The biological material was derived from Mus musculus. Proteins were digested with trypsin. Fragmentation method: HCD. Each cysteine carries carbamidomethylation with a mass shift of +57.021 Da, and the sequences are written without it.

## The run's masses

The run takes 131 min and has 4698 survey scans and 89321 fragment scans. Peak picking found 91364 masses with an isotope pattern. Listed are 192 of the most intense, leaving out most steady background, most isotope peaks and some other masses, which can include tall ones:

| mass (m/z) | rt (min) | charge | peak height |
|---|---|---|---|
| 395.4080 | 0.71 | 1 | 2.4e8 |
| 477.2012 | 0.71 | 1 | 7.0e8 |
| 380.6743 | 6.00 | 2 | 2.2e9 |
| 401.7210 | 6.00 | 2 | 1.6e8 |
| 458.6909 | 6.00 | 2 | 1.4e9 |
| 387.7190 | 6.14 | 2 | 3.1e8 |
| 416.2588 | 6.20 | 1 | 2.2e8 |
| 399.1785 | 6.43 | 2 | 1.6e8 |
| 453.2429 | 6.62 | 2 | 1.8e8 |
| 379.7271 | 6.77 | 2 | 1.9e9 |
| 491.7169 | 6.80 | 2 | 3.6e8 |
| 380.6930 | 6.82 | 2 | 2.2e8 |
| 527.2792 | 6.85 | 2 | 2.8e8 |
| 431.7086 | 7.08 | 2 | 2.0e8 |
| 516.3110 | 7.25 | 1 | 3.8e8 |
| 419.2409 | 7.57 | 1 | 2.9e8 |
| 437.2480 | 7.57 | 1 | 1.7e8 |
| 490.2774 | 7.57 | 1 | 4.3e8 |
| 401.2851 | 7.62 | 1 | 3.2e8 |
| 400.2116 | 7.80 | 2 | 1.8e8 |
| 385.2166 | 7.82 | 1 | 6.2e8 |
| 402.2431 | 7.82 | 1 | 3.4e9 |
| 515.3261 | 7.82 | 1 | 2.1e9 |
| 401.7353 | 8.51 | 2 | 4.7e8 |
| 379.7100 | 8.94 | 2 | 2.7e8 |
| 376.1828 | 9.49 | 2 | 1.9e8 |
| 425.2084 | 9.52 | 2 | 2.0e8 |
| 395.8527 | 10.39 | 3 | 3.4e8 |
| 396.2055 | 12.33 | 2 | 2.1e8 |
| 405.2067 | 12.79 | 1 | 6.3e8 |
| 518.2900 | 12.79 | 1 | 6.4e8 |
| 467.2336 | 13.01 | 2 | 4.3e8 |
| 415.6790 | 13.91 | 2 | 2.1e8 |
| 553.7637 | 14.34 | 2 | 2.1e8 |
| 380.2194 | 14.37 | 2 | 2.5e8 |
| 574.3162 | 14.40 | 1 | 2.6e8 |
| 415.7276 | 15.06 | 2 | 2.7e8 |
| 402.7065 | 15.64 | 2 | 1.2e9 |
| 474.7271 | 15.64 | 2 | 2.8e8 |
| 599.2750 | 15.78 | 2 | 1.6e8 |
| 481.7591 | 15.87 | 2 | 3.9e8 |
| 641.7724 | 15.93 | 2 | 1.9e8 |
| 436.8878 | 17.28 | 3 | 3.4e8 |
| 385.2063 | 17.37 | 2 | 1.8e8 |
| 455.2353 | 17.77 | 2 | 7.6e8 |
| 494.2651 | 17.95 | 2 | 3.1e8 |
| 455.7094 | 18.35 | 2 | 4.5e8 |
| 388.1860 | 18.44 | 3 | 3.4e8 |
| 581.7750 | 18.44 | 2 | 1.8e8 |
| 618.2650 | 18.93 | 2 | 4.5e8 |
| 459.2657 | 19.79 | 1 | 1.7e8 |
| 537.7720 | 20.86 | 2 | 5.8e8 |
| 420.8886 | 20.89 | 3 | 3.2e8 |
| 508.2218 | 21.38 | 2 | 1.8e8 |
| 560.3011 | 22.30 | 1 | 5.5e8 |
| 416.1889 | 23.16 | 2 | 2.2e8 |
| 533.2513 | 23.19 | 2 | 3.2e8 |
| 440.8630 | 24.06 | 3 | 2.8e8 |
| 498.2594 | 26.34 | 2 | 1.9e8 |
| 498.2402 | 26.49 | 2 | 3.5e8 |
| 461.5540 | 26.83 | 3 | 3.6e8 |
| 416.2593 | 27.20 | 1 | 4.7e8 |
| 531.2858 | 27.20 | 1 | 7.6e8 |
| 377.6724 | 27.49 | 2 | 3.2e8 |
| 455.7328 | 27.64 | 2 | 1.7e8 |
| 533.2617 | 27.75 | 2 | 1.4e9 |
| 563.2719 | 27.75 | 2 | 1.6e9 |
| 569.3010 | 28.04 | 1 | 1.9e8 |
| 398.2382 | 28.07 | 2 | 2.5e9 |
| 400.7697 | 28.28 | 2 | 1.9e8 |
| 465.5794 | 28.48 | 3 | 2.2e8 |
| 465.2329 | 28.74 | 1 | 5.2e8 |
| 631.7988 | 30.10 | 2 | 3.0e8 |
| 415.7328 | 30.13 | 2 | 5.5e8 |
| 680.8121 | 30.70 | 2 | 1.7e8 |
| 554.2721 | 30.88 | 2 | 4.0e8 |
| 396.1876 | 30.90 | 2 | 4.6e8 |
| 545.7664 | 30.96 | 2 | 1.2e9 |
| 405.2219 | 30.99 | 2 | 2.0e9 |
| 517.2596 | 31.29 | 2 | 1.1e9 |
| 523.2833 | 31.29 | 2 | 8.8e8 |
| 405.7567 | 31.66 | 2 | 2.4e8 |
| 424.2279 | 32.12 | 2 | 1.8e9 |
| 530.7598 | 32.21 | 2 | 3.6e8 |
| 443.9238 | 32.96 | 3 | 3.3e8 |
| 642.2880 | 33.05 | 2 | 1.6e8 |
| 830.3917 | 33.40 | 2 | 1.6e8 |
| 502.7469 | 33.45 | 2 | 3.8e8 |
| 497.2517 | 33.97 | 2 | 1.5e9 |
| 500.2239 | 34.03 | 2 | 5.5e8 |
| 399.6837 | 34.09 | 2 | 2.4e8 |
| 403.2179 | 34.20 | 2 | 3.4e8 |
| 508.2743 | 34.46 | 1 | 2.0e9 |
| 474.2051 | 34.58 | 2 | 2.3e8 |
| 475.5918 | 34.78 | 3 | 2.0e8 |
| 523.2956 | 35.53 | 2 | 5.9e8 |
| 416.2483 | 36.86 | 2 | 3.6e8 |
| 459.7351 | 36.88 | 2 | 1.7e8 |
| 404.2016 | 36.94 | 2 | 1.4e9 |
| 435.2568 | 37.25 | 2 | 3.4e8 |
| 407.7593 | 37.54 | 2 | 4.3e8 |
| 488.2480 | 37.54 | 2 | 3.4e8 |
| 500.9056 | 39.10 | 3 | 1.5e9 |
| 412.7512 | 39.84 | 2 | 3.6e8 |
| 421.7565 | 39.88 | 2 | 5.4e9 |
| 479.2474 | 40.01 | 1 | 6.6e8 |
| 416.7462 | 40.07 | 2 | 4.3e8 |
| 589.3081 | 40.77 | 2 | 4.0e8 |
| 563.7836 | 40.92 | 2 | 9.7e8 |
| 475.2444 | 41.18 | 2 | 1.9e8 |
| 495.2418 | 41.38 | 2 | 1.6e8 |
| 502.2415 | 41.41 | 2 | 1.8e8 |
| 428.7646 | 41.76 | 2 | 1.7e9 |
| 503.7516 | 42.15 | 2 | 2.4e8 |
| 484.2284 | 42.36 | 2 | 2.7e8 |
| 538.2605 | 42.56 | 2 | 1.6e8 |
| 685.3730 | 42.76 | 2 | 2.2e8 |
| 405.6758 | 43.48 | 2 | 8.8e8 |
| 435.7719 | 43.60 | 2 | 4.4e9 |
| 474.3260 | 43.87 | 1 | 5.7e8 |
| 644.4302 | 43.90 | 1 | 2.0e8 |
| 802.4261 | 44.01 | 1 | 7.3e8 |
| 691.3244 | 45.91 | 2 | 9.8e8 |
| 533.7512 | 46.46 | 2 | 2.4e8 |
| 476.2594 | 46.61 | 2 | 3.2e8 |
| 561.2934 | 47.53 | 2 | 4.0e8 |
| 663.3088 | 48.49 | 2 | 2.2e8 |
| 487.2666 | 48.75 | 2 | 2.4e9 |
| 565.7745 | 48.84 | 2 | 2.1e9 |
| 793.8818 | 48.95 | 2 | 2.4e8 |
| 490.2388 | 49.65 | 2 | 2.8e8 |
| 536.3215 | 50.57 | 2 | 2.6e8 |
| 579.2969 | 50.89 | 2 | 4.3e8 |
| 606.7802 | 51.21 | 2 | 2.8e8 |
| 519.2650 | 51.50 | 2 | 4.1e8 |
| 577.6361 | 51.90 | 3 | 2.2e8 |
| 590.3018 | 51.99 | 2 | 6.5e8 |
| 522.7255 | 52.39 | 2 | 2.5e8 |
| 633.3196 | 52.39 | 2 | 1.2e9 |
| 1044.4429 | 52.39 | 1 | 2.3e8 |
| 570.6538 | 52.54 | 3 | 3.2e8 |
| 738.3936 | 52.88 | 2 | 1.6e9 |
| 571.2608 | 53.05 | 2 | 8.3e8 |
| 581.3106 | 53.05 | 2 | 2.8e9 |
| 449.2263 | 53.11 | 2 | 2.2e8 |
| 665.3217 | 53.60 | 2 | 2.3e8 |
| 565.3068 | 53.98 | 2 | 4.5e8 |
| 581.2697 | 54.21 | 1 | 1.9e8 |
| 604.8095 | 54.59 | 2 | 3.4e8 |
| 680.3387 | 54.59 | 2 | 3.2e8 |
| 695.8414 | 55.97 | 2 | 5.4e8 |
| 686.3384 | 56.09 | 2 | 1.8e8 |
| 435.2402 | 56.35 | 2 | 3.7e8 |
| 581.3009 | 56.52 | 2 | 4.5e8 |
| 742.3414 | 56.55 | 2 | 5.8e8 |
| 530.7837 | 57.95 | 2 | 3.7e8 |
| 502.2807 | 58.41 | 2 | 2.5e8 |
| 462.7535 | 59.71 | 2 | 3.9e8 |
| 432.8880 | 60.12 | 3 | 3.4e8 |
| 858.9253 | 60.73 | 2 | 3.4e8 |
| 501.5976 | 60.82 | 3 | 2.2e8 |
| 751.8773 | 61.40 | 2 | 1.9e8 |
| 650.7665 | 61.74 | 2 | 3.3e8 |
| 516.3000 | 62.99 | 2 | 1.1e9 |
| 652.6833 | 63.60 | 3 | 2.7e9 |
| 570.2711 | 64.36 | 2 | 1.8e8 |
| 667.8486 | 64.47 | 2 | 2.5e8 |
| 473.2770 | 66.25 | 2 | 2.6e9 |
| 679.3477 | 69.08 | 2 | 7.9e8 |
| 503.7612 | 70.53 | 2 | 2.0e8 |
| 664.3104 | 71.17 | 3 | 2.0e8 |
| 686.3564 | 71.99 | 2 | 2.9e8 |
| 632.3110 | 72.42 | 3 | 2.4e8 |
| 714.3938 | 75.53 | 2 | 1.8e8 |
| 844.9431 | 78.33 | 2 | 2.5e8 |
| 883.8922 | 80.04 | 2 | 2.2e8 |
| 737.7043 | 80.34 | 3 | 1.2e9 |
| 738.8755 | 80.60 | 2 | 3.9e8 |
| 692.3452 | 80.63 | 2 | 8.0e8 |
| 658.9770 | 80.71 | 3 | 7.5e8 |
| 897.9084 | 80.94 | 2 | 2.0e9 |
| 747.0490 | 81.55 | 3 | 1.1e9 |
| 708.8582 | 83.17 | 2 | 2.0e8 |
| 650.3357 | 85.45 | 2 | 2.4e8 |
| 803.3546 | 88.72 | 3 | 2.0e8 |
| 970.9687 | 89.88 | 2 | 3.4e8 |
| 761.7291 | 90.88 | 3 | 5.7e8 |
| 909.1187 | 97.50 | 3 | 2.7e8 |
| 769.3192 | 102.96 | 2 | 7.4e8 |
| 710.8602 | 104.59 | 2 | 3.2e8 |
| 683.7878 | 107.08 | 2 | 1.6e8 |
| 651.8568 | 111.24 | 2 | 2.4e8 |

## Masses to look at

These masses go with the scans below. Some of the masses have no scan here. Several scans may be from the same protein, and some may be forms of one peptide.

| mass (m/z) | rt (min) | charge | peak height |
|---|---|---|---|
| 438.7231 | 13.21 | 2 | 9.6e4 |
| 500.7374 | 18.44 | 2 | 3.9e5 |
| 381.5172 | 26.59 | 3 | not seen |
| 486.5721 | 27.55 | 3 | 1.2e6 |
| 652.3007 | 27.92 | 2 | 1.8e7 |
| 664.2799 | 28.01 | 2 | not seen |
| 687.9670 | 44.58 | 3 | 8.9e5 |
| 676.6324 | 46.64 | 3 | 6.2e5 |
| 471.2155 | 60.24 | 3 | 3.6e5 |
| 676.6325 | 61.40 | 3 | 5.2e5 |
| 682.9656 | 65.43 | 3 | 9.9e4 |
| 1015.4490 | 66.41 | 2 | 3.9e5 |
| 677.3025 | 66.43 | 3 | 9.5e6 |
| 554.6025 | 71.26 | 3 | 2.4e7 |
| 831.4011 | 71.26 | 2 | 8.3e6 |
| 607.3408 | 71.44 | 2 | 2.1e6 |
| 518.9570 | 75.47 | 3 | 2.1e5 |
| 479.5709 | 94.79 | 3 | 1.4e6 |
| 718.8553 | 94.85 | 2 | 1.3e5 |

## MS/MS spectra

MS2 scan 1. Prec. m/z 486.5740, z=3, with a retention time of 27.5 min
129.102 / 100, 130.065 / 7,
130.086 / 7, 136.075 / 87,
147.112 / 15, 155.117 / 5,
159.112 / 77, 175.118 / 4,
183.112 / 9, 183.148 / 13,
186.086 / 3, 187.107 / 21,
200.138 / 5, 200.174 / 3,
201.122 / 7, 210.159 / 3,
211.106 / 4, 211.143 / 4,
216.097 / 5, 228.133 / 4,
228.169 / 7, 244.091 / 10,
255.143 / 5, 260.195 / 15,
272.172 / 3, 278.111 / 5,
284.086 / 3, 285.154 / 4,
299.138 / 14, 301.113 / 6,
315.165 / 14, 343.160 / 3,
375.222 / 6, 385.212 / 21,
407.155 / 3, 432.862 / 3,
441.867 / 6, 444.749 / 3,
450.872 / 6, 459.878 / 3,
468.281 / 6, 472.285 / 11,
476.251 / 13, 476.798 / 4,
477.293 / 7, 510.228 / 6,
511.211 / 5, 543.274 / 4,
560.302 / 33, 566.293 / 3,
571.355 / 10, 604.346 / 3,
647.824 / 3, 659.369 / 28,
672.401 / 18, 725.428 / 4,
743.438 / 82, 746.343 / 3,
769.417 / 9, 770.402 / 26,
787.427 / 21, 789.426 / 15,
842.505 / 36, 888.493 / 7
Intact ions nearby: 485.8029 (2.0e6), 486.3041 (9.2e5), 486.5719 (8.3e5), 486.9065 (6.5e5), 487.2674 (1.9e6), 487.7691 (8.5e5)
Ion assignments:
147.112: y1 +K
476.251: y4 +PTM
604.346: y5 +K
789.426: y7 +GQ
888.493: y8 +V
444.749: y8 2+
566.293: y10 2+ +NE
647.824: y11 2+ +Y
129.102: y1-H2O
130.086: y1-NH3
299.138: a2
136.075: Y immonium
Plausible peptides:
- YYNEVGQKPTMK: almost certain
Protein: Ferrochelatase, mitochondrial (Fech, P22315)

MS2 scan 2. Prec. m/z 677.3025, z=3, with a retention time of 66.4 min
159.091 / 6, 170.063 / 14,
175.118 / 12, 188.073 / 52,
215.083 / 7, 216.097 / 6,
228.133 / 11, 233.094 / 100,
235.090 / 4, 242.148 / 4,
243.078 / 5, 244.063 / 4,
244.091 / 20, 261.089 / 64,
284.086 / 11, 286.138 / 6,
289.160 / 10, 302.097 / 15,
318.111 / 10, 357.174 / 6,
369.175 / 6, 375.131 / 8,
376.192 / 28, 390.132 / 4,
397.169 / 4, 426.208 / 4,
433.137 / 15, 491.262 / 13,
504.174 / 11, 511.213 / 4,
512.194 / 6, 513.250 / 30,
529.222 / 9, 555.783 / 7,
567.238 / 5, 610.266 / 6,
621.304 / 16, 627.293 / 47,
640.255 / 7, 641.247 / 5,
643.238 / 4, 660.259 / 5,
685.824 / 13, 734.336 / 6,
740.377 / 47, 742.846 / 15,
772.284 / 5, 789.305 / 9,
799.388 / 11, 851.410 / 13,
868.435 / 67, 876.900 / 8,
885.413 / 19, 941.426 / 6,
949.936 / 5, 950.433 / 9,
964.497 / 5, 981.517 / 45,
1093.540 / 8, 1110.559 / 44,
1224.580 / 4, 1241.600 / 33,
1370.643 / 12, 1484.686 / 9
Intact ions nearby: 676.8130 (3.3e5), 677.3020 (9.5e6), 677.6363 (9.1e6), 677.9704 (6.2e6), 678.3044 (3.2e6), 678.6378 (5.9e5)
Ion assignments:
175.118: y1 +R
289.160: y2 +N
376.192: y3 +S
513.250: y4 +H
627.293: y5 +N
740.377: y6 +L
868.435: y7 +Q
981.517: y8 +I
491.262: y8 2+
1110.559: y9 +E
555.783: y9 2+
1241.600: y10 +M
621.304: y10 2+
1370.643: y11 +E
685.824: y11 2+
1484.686: y12 +N
742.846: y12 2+
799.388: y13 2+ +L
885.413: y15 2+ +GD
949.936: y16 2+ +E
261.089: b2 +ME
318.111: b3 +G
433.137: b4 +D
660.259: b6 +LN
789.305: b7 +E
610.266: y5-NH3
851.410: y7-NH3
426.208: y7-NH3 2+
964.497: y8-NH3
1093.540: y9-NH3
1224.580: y10-NH3
734.336: y12-NH3 2+
876.900: y15-NH3 2+
941.426: y16-NH3 2+
243.078: b2-H2O
643.238: b6-NH3
772.284: b7-NH3
233.094: a2
216.097: internal NE-CO
228.133: internal LN
242.148: internal IQ
244.091: internal NE
284.086: internal EGD-H2O
286.138: internal GDL
302.097: internal EGD
357.174: internal LNE
375.131: internal NEM
390.132: internal EME
504.174: internal NEME
950.433: y16 2+ 13C
Plausible peptides:
- MEGDLNEMEIQLNHSNR: almost certain
Protein: Myosin-1 (Myh1, Q5SX40) (or a close relative)

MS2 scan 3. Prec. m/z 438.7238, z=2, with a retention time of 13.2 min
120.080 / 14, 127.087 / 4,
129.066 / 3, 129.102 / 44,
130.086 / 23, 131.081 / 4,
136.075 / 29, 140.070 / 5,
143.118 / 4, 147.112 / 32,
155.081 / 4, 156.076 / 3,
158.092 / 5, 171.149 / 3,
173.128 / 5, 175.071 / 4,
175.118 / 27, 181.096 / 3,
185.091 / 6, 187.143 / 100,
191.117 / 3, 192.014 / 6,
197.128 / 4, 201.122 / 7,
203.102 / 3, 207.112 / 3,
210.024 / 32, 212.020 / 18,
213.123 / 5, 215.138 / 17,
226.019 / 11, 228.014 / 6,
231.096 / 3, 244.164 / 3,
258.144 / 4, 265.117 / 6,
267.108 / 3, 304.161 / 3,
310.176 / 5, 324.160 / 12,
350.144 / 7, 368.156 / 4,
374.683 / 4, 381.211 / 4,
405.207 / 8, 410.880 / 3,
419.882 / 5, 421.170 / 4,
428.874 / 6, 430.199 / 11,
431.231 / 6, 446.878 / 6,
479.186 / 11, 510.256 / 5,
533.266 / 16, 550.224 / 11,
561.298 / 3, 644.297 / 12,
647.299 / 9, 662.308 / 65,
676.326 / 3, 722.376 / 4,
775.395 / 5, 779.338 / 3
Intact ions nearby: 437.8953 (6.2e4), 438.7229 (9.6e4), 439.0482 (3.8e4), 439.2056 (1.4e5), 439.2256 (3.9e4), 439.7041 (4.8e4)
Ion assignments:
175.118: y1 +R
304.161: y2 +E
405.207: y3 +T
533.266: y4 +Q
662.308: y5 +E
775.395: y6 +L
215.138: b2 +TL
158.092: y1-NH3
644.297: y5-H2O
197.128: b2-H2O
187.143: a2
Plausible peptides:
- TLEQTER: almost certain
Protein: Myosin-1 (Myh1, Q5SX40) (or a close relative)

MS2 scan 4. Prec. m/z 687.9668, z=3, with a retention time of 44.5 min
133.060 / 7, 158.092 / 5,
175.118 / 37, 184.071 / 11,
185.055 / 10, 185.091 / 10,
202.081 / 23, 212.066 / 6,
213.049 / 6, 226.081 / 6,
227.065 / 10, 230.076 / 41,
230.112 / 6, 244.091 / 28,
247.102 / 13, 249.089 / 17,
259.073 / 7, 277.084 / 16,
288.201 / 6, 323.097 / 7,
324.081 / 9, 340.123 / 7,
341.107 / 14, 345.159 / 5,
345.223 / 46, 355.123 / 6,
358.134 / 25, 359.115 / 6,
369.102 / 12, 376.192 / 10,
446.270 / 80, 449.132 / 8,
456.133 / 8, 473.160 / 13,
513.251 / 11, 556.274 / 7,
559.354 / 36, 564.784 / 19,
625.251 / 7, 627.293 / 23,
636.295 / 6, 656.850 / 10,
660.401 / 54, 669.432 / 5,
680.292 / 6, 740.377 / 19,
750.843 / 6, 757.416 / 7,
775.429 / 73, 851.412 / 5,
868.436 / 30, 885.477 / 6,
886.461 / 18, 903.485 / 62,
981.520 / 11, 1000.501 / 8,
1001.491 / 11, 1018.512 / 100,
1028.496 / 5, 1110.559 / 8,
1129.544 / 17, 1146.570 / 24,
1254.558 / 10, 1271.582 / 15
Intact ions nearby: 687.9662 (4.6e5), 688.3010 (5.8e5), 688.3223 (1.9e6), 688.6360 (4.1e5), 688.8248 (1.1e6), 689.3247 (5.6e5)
Against scan 2, this peptide measures about 31.99 Da heavier. Recurring here: scan 2's y1, y3, y4, y5, y6, y7, y8 and y9.
Ion assignments:
175.118: y1 +R
376.192: y3 +SN
513.251: y4 +H
627.293: y5 +N
740.377: y6 +L
868.436: y7 +Q
981.520: y8 +I
1110.559: y9 +E
750.843: y12 2+ +NEM[Oxidation]
277.084: b2 +M[Oxidation]E
449.132: b4 +GD
158.092: y1-NH3
851.412: y7-NH3
259.073: b2-H2O
249.089: a2
Plausible peptides:
- M[Oxidation]EGDLNEM[Oxidation]EIQLNHSNR: almost certain
Protein: Myosin-1 (Myh1, Q5SX40) (or a close relative)
Apparently also in the isolation window: NDQDQDTITGLR, 2+, precursor 688.32. Ions: b2 230.076, y2 288.201, y3 345.223, b3 358.134, y4 446.270, b4 473.160, y5 559.354, y6 660.401, y7 775.429, y8 903.485, y9 1018.512, y10 1146.570

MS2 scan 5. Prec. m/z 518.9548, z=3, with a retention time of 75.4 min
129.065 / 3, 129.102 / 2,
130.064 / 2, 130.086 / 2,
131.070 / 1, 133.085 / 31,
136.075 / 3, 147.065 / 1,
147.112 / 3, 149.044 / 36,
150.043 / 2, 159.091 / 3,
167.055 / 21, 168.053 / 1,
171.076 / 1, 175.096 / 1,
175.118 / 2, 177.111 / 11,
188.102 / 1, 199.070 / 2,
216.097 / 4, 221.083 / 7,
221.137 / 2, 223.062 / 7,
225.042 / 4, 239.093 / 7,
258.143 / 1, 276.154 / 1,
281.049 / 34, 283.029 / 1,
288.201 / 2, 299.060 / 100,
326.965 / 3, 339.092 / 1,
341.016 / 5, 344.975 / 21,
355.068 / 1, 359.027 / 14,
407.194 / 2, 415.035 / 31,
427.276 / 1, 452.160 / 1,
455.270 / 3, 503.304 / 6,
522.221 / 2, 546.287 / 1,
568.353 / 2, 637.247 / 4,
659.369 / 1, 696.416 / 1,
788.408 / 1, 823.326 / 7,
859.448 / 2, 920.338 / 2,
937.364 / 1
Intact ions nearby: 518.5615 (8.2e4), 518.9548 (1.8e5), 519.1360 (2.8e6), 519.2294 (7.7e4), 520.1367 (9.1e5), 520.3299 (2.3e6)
Ion assignments:
175.118: y1 +R
288.201: y2 +L
546.287: y4 +EE
659.369: y5 +I
788.408: y6 +E
859.448: y7 +A
455.270: b4
568.353: b5 +L
696.416: b6 +Q
427.276: a4
Plausible peptides:
- RANLLQAEIEELR: highly likely
Protein: Myosin-1 (Myh1, Q5SX40) (or a close relative)

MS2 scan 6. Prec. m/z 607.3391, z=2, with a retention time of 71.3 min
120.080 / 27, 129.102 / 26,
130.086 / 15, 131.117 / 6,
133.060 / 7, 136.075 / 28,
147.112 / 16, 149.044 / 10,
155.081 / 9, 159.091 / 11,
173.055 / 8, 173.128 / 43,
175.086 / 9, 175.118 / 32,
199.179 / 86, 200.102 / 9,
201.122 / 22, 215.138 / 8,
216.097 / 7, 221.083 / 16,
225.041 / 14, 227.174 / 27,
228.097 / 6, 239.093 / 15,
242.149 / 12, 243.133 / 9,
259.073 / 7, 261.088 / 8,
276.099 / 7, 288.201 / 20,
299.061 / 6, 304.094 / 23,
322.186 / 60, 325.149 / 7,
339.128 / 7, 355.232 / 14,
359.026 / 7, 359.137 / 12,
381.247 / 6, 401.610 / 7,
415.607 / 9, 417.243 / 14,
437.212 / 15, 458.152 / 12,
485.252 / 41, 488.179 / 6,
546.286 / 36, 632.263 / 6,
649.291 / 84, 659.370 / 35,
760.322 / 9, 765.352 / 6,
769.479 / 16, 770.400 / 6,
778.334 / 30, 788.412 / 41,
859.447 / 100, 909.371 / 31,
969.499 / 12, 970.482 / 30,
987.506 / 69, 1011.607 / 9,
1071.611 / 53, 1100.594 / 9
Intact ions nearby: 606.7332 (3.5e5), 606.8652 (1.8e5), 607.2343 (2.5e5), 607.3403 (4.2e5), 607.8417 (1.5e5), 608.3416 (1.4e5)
Ion assignments:
175.118: y1 +R
288.201: y2 +L
417.243: y3 +E
546.286: y4 +E
659.370: y5 +I
788.412: y6 +E
859.447: y7 +A
987.506: y8 +Q
1100.594: y9 +L
227.174: b2 +LL
355.232: b3 +Q
770.400: y6-H2O
969.499: y8-H2O
970.482: y8-NH3
485.252: y8-H2O 2+
199.179: a2
200.102: internal QA
215.138: internal EI-CO
242.149: internal LQ
243.133: internal EI
Plausible peptides:
- LLQAEIEELR: about even
- LLQAELEELR: about even
Protein: Myosin-1 (Myh1, Q5SX40) (or a close relative)

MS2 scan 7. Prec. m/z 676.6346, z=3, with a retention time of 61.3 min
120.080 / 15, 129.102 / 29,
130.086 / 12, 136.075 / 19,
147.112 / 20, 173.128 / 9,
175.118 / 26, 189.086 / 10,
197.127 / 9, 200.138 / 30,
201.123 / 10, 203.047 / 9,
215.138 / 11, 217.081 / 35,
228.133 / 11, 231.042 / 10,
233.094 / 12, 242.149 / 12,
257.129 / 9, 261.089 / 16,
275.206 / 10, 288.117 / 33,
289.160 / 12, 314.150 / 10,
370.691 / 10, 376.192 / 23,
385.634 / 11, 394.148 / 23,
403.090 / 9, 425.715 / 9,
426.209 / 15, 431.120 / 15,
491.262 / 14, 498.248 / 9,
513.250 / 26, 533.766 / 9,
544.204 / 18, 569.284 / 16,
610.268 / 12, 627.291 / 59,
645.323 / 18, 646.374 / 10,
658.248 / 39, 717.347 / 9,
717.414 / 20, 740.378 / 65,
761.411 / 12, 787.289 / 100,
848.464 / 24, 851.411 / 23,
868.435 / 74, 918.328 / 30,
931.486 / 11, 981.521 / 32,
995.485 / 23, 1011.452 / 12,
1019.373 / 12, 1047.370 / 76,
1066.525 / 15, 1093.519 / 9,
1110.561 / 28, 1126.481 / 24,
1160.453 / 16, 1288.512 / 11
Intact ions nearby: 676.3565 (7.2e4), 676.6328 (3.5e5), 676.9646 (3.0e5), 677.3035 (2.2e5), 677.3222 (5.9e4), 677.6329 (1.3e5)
Against scan 4, the neutral mass is about 34.00 Da lighter. Recurring here: that scan's y1, y3, y4, y5, y6, y7, y8 and y9.
Ion assignments:
175.118: y1 +R
289.160: y2 +N
376.192: y3 +S
513.250: y4 +H
257.129: y4 2+
627.291: y5 +N
314.150: y5 2+
740.378: y6 +L
370.691: y6 2+
868.435: y7 +Q
981.521: y8 +I
491.262: y8 2+
1110.561: y9 +E
431.120: b4
544.204: b5 +L
658.248: b6 +N
787.289: b7 +E
918.328: b8 +M
1047.370: b9 +E
1160.453: b10 +I
1288.512: b11 +Q
610.268: y5-NH3
851.411: y7-NH3
425.715: y7-H2O 2+
426.209: y7-NH3 2+
1019.373: a9
200.138: internal LN-CO
228.133: internal LN
233.094: internal EM-CO
242.149: internal IQ
261.089: internal EM
Plausible peptides:
- M[Oxidation]EGD[Dehydrated]LNEMEIQLNHSNR: more likely than not
- M[Oxidation]E[Dehydrated]GDLNEMEIQLNHSNR: less likely
Protein: Myosin-1 (Myh1, Q5SX40) (or a close relative)

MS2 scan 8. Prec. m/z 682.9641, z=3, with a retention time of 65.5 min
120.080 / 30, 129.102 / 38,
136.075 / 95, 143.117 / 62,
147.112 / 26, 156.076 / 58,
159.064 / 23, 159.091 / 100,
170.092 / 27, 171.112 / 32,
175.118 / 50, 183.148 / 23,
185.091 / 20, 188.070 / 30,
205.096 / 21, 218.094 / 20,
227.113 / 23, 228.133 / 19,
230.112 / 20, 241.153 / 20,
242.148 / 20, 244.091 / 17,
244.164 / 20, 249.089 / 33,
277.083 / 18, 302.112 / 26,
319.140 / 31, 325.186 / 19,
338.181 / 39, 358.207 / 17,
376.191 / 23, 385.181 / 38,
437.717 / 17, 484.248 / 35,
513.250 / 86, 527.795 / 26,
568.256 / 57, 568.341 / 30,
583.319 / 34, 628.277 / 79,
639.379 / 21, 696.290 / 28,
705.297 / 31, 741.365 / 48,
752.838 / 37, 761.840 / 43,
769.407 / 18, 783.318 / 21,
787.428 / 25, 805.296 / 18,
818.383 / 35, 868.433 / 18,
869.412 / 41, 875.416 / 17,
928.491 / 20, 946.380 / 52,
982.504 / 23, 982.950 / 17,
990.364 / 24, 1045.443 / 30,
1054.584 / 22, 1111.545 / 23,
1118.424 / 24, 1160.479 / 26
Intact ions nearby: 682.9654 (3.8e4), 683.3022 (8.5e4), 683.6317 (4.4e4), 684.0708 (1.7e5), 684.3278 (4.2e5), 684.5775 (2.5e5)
Relative to scan 4, the neutral mass is about 15.01 Da lighter. Recurring here: scan 4's b2, y1, y3 and y4.
Ion assignments:
175.118: y1 +R
376.191: y3 +SN
513.250: y4 +H
628.277: y5 +N[Deamidated]
741.365: y6 +L
869.412: y7 +Q
982.504: y8 +I
1111.545: y9 +E
277.083: b2 +M[Oxidation]E
805.296: b7
249.089: a2
Plausible peptides:
- M[Oxidation]EGDLNEMEIQLN[Deamidated]HSNR: highly likely
Protein: Myosin-1 (Myh1, Q5SX40) (or a close relative)

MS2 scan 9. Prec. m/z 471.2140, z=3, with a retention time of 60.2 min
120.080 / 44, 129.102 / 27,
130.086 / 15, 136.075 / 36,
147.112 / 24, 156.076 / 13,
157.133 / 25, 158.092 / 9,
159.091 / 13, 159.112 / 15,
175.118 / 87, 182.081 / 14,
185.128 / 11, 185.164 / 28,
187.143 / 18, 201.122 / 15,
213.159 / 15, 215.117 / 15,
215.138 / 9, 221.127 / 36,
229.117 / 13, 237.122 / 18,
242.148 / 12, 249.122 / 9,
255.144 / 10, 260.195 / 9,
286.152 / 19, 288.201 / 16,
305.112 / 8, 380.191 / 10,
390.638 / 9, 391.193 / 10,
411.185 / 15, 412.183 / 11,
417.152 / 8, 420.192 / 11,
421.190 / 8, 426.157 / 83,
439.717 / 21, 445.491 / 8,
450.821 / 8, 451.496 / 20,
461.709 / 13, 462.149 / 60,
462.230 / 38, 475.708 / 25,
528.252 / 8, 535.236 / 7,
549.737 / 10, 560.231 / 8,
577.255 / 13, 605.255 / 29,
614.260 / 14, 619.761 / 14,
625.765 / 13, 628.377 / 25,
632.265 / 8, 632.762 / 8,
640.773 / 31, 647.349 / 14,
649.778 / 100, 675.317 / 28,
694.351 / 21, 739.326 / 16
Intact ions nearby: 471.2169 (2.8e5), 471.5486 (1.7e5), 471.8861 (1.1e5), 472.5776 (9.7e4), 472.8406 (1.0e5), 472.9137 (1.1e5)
Ion assignments:
175.118: y1 +R
391.193: y3 +SE
462.230: y4 +A
577.255: y5 +D
549.737: y9 2+
614.260: y10 2+ +E
649.778: y11 2+ +A
185.128: b2 +IA
158.092: y1-NH3
286.152: y2-H2O
560.231: y5-NH3
605.255: y10-H2O 2+
640.773: y11-H2O 2+
157.133: a2
Plausible peptides:
- IAEQELLDASER and a calcium ion in place of two protons (+37.947 Da), position not fixed by the fragments: highly likely
Protein: Myosin-1 (Myh1, Q5SX40) (or a close relative)

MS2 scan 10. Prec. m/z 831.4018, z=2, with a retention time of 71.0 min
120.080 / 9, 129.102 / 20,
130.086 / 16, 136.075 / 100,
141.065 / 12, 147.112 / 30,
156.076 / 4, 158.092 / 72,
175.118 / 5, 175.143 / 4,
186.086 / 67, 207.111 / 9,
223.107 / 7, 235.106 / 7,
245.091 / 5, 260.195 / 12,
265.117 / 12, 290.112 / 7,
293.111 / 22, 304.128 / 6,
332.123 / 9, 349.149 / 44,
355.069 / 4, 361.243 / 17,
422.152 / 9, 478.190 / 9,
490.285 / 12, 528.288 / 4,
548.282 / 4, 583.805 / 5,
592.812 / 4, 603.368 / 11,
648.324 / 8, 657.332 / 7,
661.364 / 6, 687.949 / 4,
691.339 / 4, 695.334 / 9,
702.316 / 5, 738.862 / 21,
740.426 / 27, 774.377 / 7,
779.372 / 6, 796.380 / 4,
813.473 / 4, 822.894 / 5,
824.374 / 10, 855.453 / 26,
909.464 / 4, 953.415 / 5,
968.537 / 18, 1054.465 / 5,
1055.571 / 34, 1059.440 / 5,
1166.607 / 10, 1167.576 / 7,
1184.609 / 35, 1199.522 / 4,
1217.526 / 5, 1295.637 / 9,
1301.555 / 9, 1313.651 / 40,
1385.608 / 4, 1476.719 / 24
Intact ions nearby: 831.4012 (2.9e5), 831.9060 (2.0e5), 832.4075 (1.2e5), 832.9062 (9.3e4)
Ion assignments:
147.112: y1 +K
260.195: y2 +L
361.243: y3 +T
490.285: y4 +E
603.368: y5 +L
740.426: y6 +H
855.453: y7 +D
968.537: y8 +L
1055.571: y9 +S
528.288: y9 2+
1184.609: y10 +E
592.812: y10 2+
1313.651: y11 +E
657.332: y11 2+
1476.719: y12 +Y
738.862: y12 2+
774.377: y13 2+ +A
186.086: b2 +NA
349.149: b3 +Y
478.190: b4 +E
1059.440: b9
1301.555: b11 +LE
129.102: y1-H2O
130.086: y1-NH3
1166.607: y10-H2O
1167.576: y10-NH3
583.805: y10-H2O 2+
1295.637: y11-H2O
648.324: y11-H2O 2+
332.123: b3-NH3
158.092: a2
822.894: precursor-NH3 2+
207.111: internal AY-CO
235.106: internal AY
265.117: internal YE-CO
293.111: internal YE
422.152: internal YEE
136.075: Y immonium
Plausible peptides:
- NAYEESLDHLETLK: almost certain
Protein: Myosin-1 (Myh1, Q5SX40)

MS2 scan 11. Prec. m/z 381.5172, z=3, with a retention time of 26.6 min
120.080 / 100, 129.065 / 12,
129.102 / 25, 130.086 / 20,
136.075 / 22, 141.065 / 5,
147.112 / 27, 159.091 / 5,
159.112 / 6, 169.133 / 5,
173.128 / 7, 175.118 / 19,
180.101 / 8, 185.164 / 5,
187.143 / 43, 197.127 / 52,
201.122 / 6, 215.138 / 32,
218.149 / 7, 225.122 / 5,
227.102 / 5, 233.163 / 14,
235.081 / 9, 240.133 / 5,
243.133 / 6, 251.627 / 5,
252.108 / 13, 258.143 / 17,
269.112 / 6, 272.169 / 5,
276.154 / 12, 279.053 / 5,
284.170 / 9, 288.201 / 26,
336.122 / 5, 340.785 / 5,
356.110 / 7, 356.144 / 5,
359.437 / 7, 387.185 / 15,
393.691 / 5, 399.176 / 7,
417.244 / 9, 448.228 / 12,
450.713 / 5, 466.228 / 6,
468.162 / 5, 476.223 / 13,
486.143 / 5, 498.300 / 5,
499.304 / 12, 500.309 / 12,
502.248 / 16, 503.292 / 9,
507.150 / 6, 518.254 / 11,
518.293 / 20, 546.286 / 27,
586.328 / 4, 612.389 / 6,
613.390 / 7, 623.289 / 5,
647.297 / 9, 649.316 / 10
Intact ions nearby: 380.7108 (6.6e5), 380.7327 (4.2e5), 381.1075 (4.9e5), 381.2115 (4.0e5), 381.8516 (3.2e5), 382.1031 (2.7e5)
Ion assignments:
147.112: y1 +K
276.154: y2 +E
502.248: y4 +PE
251.627: y4 2+
649.316: y5 +F
393.691: y6 2+ +H
450.713: y7 2+ +N
243.133: b2 +EL
129.102: y1-H2O
130.086: y1-NH3
258.143: y2-H2O
387.185: y3-H2O
225.122: b2-H2O
476.223: b4-H2O
623.289: b5-H2O
215.138: a2
356.144: internal PEE
399.176: internal NHF
120.080: F immonium
Plausible peptides:
- ELNHFPEEK: almost certain
Protein: Ferrochelatase, mitochondrial (Fech, P22315)

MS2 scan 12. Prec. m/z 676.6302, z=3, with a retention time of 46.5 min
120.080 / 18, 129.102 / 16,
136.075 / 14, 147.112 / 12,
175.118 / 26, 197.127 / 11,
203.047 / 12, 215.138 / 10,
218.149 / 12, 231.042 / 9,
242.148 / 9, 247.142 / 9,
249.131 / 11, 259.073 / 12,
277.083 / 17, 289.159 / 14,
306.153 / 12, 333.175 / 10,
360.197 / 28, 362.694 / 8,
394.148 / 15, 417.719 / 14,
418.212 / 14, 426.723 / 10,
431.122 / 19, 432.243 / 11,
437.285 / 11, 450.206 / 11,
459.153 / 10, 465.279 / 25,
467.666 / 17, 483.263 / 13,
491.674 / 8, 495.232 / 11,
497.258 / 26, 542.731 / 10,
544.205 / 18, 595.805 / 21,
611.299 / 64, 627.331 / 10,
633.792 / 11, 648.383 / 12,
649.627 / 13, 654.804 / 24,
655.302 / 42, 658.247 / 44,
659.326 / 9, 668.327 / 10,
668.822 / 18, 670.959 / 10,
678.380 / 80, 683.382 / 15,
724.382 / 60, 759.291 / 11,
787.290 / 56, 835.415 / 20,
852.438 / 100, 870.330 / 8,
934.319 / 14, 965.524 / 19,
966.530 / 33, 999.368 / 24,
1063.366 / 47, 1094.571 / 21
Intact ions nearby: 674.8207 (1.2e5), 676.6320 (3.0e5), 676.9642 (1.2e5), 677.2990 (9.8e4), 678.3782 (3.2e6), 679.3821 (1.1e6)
Ion assignments:
175.118: y1 +R
289.159: y2 +N
277.083: b2 +M[Oxidation]E
431.122: b4 +GD[Dehydrated]
544.205: b5 +L
658.247: b6 +N
787.290: b7 +E
259.073: b2-H2O
759.291: a7
655.302: precursor-CH4SO 3+
670.959: precursor-NH3 3+
Plausible peptides:
- M[Oxidation]EGD[Dehydrated]LNEMEIQLNHSNR: less likely
- M[Oxidation]E[Dehydrated]GDLNEMEIQLNHSNR: less likely
Protein: Myosin-1 (Myh1, Q5SX40) (or a close relative), if the peptide is right

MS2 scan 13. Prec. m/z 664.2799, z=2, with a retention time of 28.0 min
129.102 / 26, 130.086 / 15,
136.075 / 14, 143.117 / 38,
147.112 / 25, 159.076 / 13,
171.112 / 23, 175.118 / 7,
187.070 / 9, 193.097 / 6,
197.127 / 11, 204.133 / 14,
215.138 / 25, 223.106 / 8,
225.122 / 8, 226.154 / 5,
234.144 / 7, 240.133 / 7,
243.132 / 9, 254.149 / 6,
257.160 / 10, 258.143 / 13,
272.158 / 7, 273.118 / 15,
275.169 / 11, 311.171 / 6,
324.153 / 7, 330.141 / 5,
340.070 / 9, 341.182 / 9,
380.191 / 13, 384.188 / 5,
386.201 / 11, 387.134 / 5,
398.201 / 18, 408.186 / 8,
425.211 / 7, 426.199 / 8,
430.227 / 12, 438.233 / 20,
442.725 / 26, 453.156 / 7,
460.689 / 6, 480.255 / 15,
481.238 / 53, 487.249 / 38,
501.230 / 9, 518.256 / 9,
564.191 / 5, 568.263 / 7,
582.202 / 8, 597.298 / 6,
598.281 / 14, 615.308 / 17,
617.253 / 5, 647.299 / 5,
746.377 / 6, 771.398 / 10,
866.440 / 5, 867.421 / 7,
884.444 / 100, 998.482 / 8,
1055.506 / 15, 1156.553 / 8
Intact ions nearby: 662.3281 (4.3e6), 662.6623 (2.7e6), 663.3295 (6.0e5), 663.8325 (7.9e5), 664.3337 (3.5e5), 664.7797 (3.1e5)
Ion assignments:
147.112: y1 +K
275.169: y2 +Q
518.256: y4 +NE
647.299: y5 +E
324.153: y5 2+
746.377: y6 +V
243.132: b2 +EL
453.156: b4 +E[Cation:Al]G
582.202: b5 +E
129.102: y1-H2O
130.086: y1-NH3
257.160: y2-H2O
258.143: y2-NH3
386.201: y3-H2O
501.230: y4-NH3
225.122: b2-H2O
564.191: b5-H2O
215.138: a2
340.070: internal E[Cation:Al]GE
Plausible peptides:
- ELEGEVENEQK and an aluminium ion in place of three protons (+23.958 Da), position not fixed by the fragments: highly likely
Protein: Myosin-1 (Myh1, Q5SX40) (or a close relative)

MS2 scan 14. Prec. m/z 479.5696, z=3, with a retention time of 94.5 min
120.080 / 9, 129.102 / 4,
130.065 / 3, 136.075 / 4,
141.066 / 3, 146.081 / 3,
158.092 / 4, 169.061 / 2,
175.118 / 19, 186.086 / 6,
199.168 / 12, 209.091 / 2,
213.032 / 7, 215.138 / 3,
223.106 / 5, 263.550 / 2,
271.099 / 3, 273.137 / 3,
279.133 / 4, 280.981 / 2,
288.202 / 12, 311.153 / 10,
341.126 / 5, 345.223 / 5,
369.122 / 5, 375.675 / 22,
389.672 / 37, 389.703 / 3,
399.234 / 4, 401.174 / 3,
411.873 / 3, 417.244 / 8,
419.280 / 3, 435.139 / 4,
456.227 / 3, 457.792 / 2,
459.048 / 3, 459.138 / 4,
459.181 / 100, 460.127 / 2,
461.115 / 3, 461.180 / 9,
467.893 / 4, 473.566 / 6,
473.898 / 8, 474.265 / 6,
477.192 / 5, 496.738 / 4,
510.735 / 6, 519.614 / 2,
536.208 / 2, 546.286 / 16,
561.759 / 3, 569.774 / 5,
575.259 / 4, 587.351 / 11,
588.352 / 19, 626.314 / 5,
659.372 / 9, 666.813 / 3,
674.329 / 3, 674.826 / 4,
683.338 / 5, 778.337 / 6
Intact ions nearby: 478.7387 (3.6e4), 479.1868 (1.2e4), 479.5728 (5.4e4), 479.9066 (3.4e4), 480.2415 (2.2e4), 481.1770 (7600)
Relative to scan 5, this peptide measures about 118.16 Da lighter. Shared peaks include that scan's y1, y2, y4 and y5.
Ion assignments:
175.118: y1 +R
288.202: y2 +L
417.244: y3 +E
546.286: y4 +E
659.372: y5 +I
569.774: y9 2+
626.314: y10 2+ +L
683.338: y11 2+ +N
186.086: b2 +AN
778.337: b7
399.234: y3-H2O
674.329: y11-H2O 2+
674.826: y11-NH3 2+
169.061: b2-NH3
158.092: a2
473.566: precursor-H2O 3+
473.898: precursor-NH3 3+
Plausible peptides:
- ANLLQAEIEELR plus a calcium ion in place of two protons (+37.947 Da), site not determined: highly likely
Protein: Myosin-1 (Myh1, Q5SX40) (or a close relative)

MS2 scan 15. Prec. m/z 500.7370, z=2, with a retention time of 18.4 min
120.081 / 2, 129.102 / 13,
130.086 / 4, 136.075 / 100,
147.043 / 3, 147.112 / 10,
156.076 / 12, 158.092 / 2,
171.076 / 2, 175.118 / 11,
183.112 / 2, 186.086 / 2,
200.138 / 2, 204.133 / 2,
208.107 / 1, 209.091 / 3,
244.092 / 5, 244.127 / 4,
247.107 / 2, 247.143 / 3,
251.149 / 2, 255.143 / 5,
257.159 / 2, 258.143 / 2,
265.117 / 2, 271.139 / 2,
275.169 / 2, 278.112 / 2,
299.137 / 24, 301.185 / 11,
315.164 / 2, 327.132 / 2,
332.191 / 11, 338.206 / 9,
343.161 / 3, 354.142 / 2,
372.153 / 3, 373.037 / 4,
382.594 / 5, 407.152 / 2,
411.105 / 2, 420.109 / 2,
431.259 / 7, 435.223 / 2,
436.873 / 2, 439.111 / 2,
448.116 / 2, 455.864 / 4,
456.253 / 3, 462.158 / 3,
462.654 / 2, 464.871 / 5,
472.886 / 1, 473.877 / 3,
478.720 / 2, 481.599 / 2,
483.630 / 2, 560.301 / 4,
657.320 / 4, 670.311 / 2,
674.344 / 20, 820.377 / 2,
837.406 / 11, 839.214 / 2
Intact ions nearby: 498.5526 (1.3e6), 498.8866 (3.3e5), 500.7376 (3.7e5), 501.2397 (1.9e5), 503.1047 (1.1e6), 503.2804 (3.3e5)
Against scan 1, the neutral mass is about 457.24 Da lighter. Shared peaks include that scan's y1. Moved by the same mass: scan 1's y7 to 332.191 (y3 here), y8 to 431.259 (y4 here).
Ion assignments:
147.112: y1 +K
275.169: y2 +Q
332.191: y3 +G
431.259: y4 +V
560.301: y5 +E
674.344: y6 +N
837.406: y7 +Y
327.132: b2 +YY
129.102: y1-H2O
130.086: y1-NH3
257.159: y2-H2O
258.143: y2-NH3
315.164: y3-NH3
657.320: y6-NH3
820.377: y7-NH3
299.137: a2
158.092: internal GQ-CO
186.086: internal GQ
244.092: internal NE
278.112: internal YN
343.161: internal NEV
407.152: internal YNE
136.075: Y immonium
Plausible peptides:
- YYNEVGQK: almost certain
Protein: Ferrochelatase, mitochondrial (Fech, P22315)

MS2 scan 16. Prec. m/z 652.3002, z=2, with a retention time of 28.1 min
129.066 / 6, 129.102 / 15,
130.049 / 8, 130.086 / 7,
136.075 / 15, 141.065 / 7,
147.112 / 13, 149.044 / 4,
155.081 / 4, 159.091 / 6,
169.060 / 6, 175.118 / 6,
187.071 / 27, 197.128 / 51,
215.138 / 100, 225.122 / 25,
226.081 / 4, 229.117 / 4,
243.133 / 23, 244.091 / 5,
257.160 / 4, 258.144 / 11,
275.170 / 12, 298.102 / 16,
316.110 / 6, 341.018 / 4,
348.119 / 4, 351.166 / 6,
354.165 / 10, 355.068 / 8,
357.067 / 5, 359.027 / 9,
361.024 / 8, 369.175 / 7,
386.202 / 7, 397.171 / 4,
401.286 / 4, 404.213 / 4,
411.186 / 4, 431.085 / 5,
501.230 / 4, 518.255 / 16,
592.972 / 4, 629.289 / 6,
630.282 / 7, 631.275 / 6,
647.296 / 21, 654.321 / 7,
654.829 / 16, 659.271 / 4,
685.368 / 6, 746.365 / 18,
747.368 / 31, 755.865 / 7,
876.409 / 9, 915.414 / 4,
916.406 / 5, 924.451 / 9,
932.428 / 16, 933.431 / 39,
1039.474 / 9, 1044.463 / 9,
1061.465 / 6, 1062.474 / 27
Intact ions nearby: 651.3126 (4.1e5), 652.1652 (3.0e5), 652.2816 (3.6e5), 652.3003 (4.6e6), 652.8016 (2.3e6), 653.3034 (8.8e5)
Relative to scan 13, the neutral mass is about 23.96 Da lighter. Shared peaks include scan 13's b2, y1, y2, y4, y5 and y6.
Ion assignments:
147.112: y1 +K
275.170: y2 +Q
404.213: y3 +E
518.255: y4 +N
647.296: y5 +E
746.365: y6 +V
932.428: y8 +GE
1061.465: y9 +E
243.133: b2 +EL
129.102: y1-H2O
130.086: y1-NH3
257.160: y2-H2O
258.144: y2-NH3
386.202: y3-H2O
501.230: y4-NH3
629.289: y5-H2O
225.122: b2-H2O
354.165: b3-H2O
411.186: b4-H2O
215.138: a2
169.060: internal EG-H2O
187.071: internal EG
226.081: internal EN-H2O
229.117: internal EV
244.091: internal EN
298.102: internal EGE-H2O
316.110: internal EGE
Plausible peptides:
- ELEGEVENEQK: almost certain
Protein: Myosin-1 (Myh1, Q5SX40) (or a close relative)

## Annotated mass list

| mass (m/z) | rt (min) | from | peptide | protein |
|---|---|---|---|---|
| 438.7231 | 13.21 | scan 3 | TLEQTER | Myh1 (or a close relative) |
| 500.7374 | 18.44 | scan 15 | YYNEVGQK | Fech |
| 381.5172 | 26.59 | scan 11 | ELNHFPEEK | Fech |
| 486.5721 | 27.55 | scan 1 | YYNEVGQKPTMK | Fech |
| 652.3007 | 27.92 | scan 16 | ELEGEVENEQK | Myh1 (or a close relative) |
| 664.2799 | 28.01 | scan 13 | ELEGEVENEQK, carrying an aluminium ion in place of three protons (+23.958 Da) at an undetermined site | Myh1 (or a close relative) |
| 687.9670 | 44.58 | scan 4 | M[Oxidation]EGDLNEM[Oxidation]EIQLNHSNR | Myh1 (or a close relative) |
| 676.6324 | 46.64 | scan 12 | M[Oxidation]EGD[Dehydrated]LNEMEIQLNHSNR (only a guess) | Myh1 (or a close relative), if the peptide is right |
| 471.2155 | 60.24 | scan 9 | IAEQELLDASER with a calcium ion in place of two protons (+37.947 Da); the site is not settled | Myh1 (or a close relative) |
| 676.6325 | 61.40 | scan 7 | M[Oxidation]EGD[Dehydrated]LNEMEIQLNHSNR (site uncertain) | Myh1 (or a close relative) |
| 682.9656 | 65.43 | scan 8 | M[Oxidation]EGDLNEMEIQLN[Deamidated]HSNR | Myh1 (or a close relative) |
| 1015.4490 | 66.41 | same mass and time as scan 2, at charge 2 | MEGDLNEMEIQLNHSNR | Myh1 (or a close relative) |
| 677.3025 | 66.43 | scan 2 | MEGDLNEMEIQLNHSNR | Myh1 (or a close relative) |
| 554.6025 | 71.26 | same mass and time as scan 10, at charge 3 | NAYEESLDHLETLK | Myh1 |
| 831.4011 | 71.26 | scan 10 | NAYEESLDHLETLK | Myh1 |
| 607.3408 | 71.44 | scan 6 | LLQAEIEELR (I or L uncertain) | Myh1 (or a close relative) |
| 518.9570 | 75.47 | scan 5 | RANLLQAEIEELR | Myh1 (or a close relative) |
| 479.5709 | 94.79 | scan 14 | ANLLQAEIEELR with a calcium ion in place of two protons (+37.947 Da) (unlocalised) | Myh1 (or a close relative) |
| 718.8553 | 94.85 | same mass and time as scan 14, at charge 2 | ANLLQAEIEELR, carrying a calcium ion in place of two protons (+37.947 Da) at an undetermined site | Myh1 (or a close relative) |

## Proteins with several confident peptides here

- Scans 1, 11 and 15: 3 peptides of Ferrochelatase, mitochondrial (Fech, P22315). These scans cover residues 208-219 and 243-251 of its 422 residues.
- Scans 2, 3, 4, 5, 6, 7, 8, 9, 10, 13, 14 and 16: 8 peptides of Myosin-1 (Myh1, Q5SX40). These scans cover residues 1493-1506, 1625-1641, 1684-1696, 1698-1704, 1708-1719 and 1828-1838 of its 1942 residues. 7 of the peptides could also come from a close relative. Scan 12 may belong here too.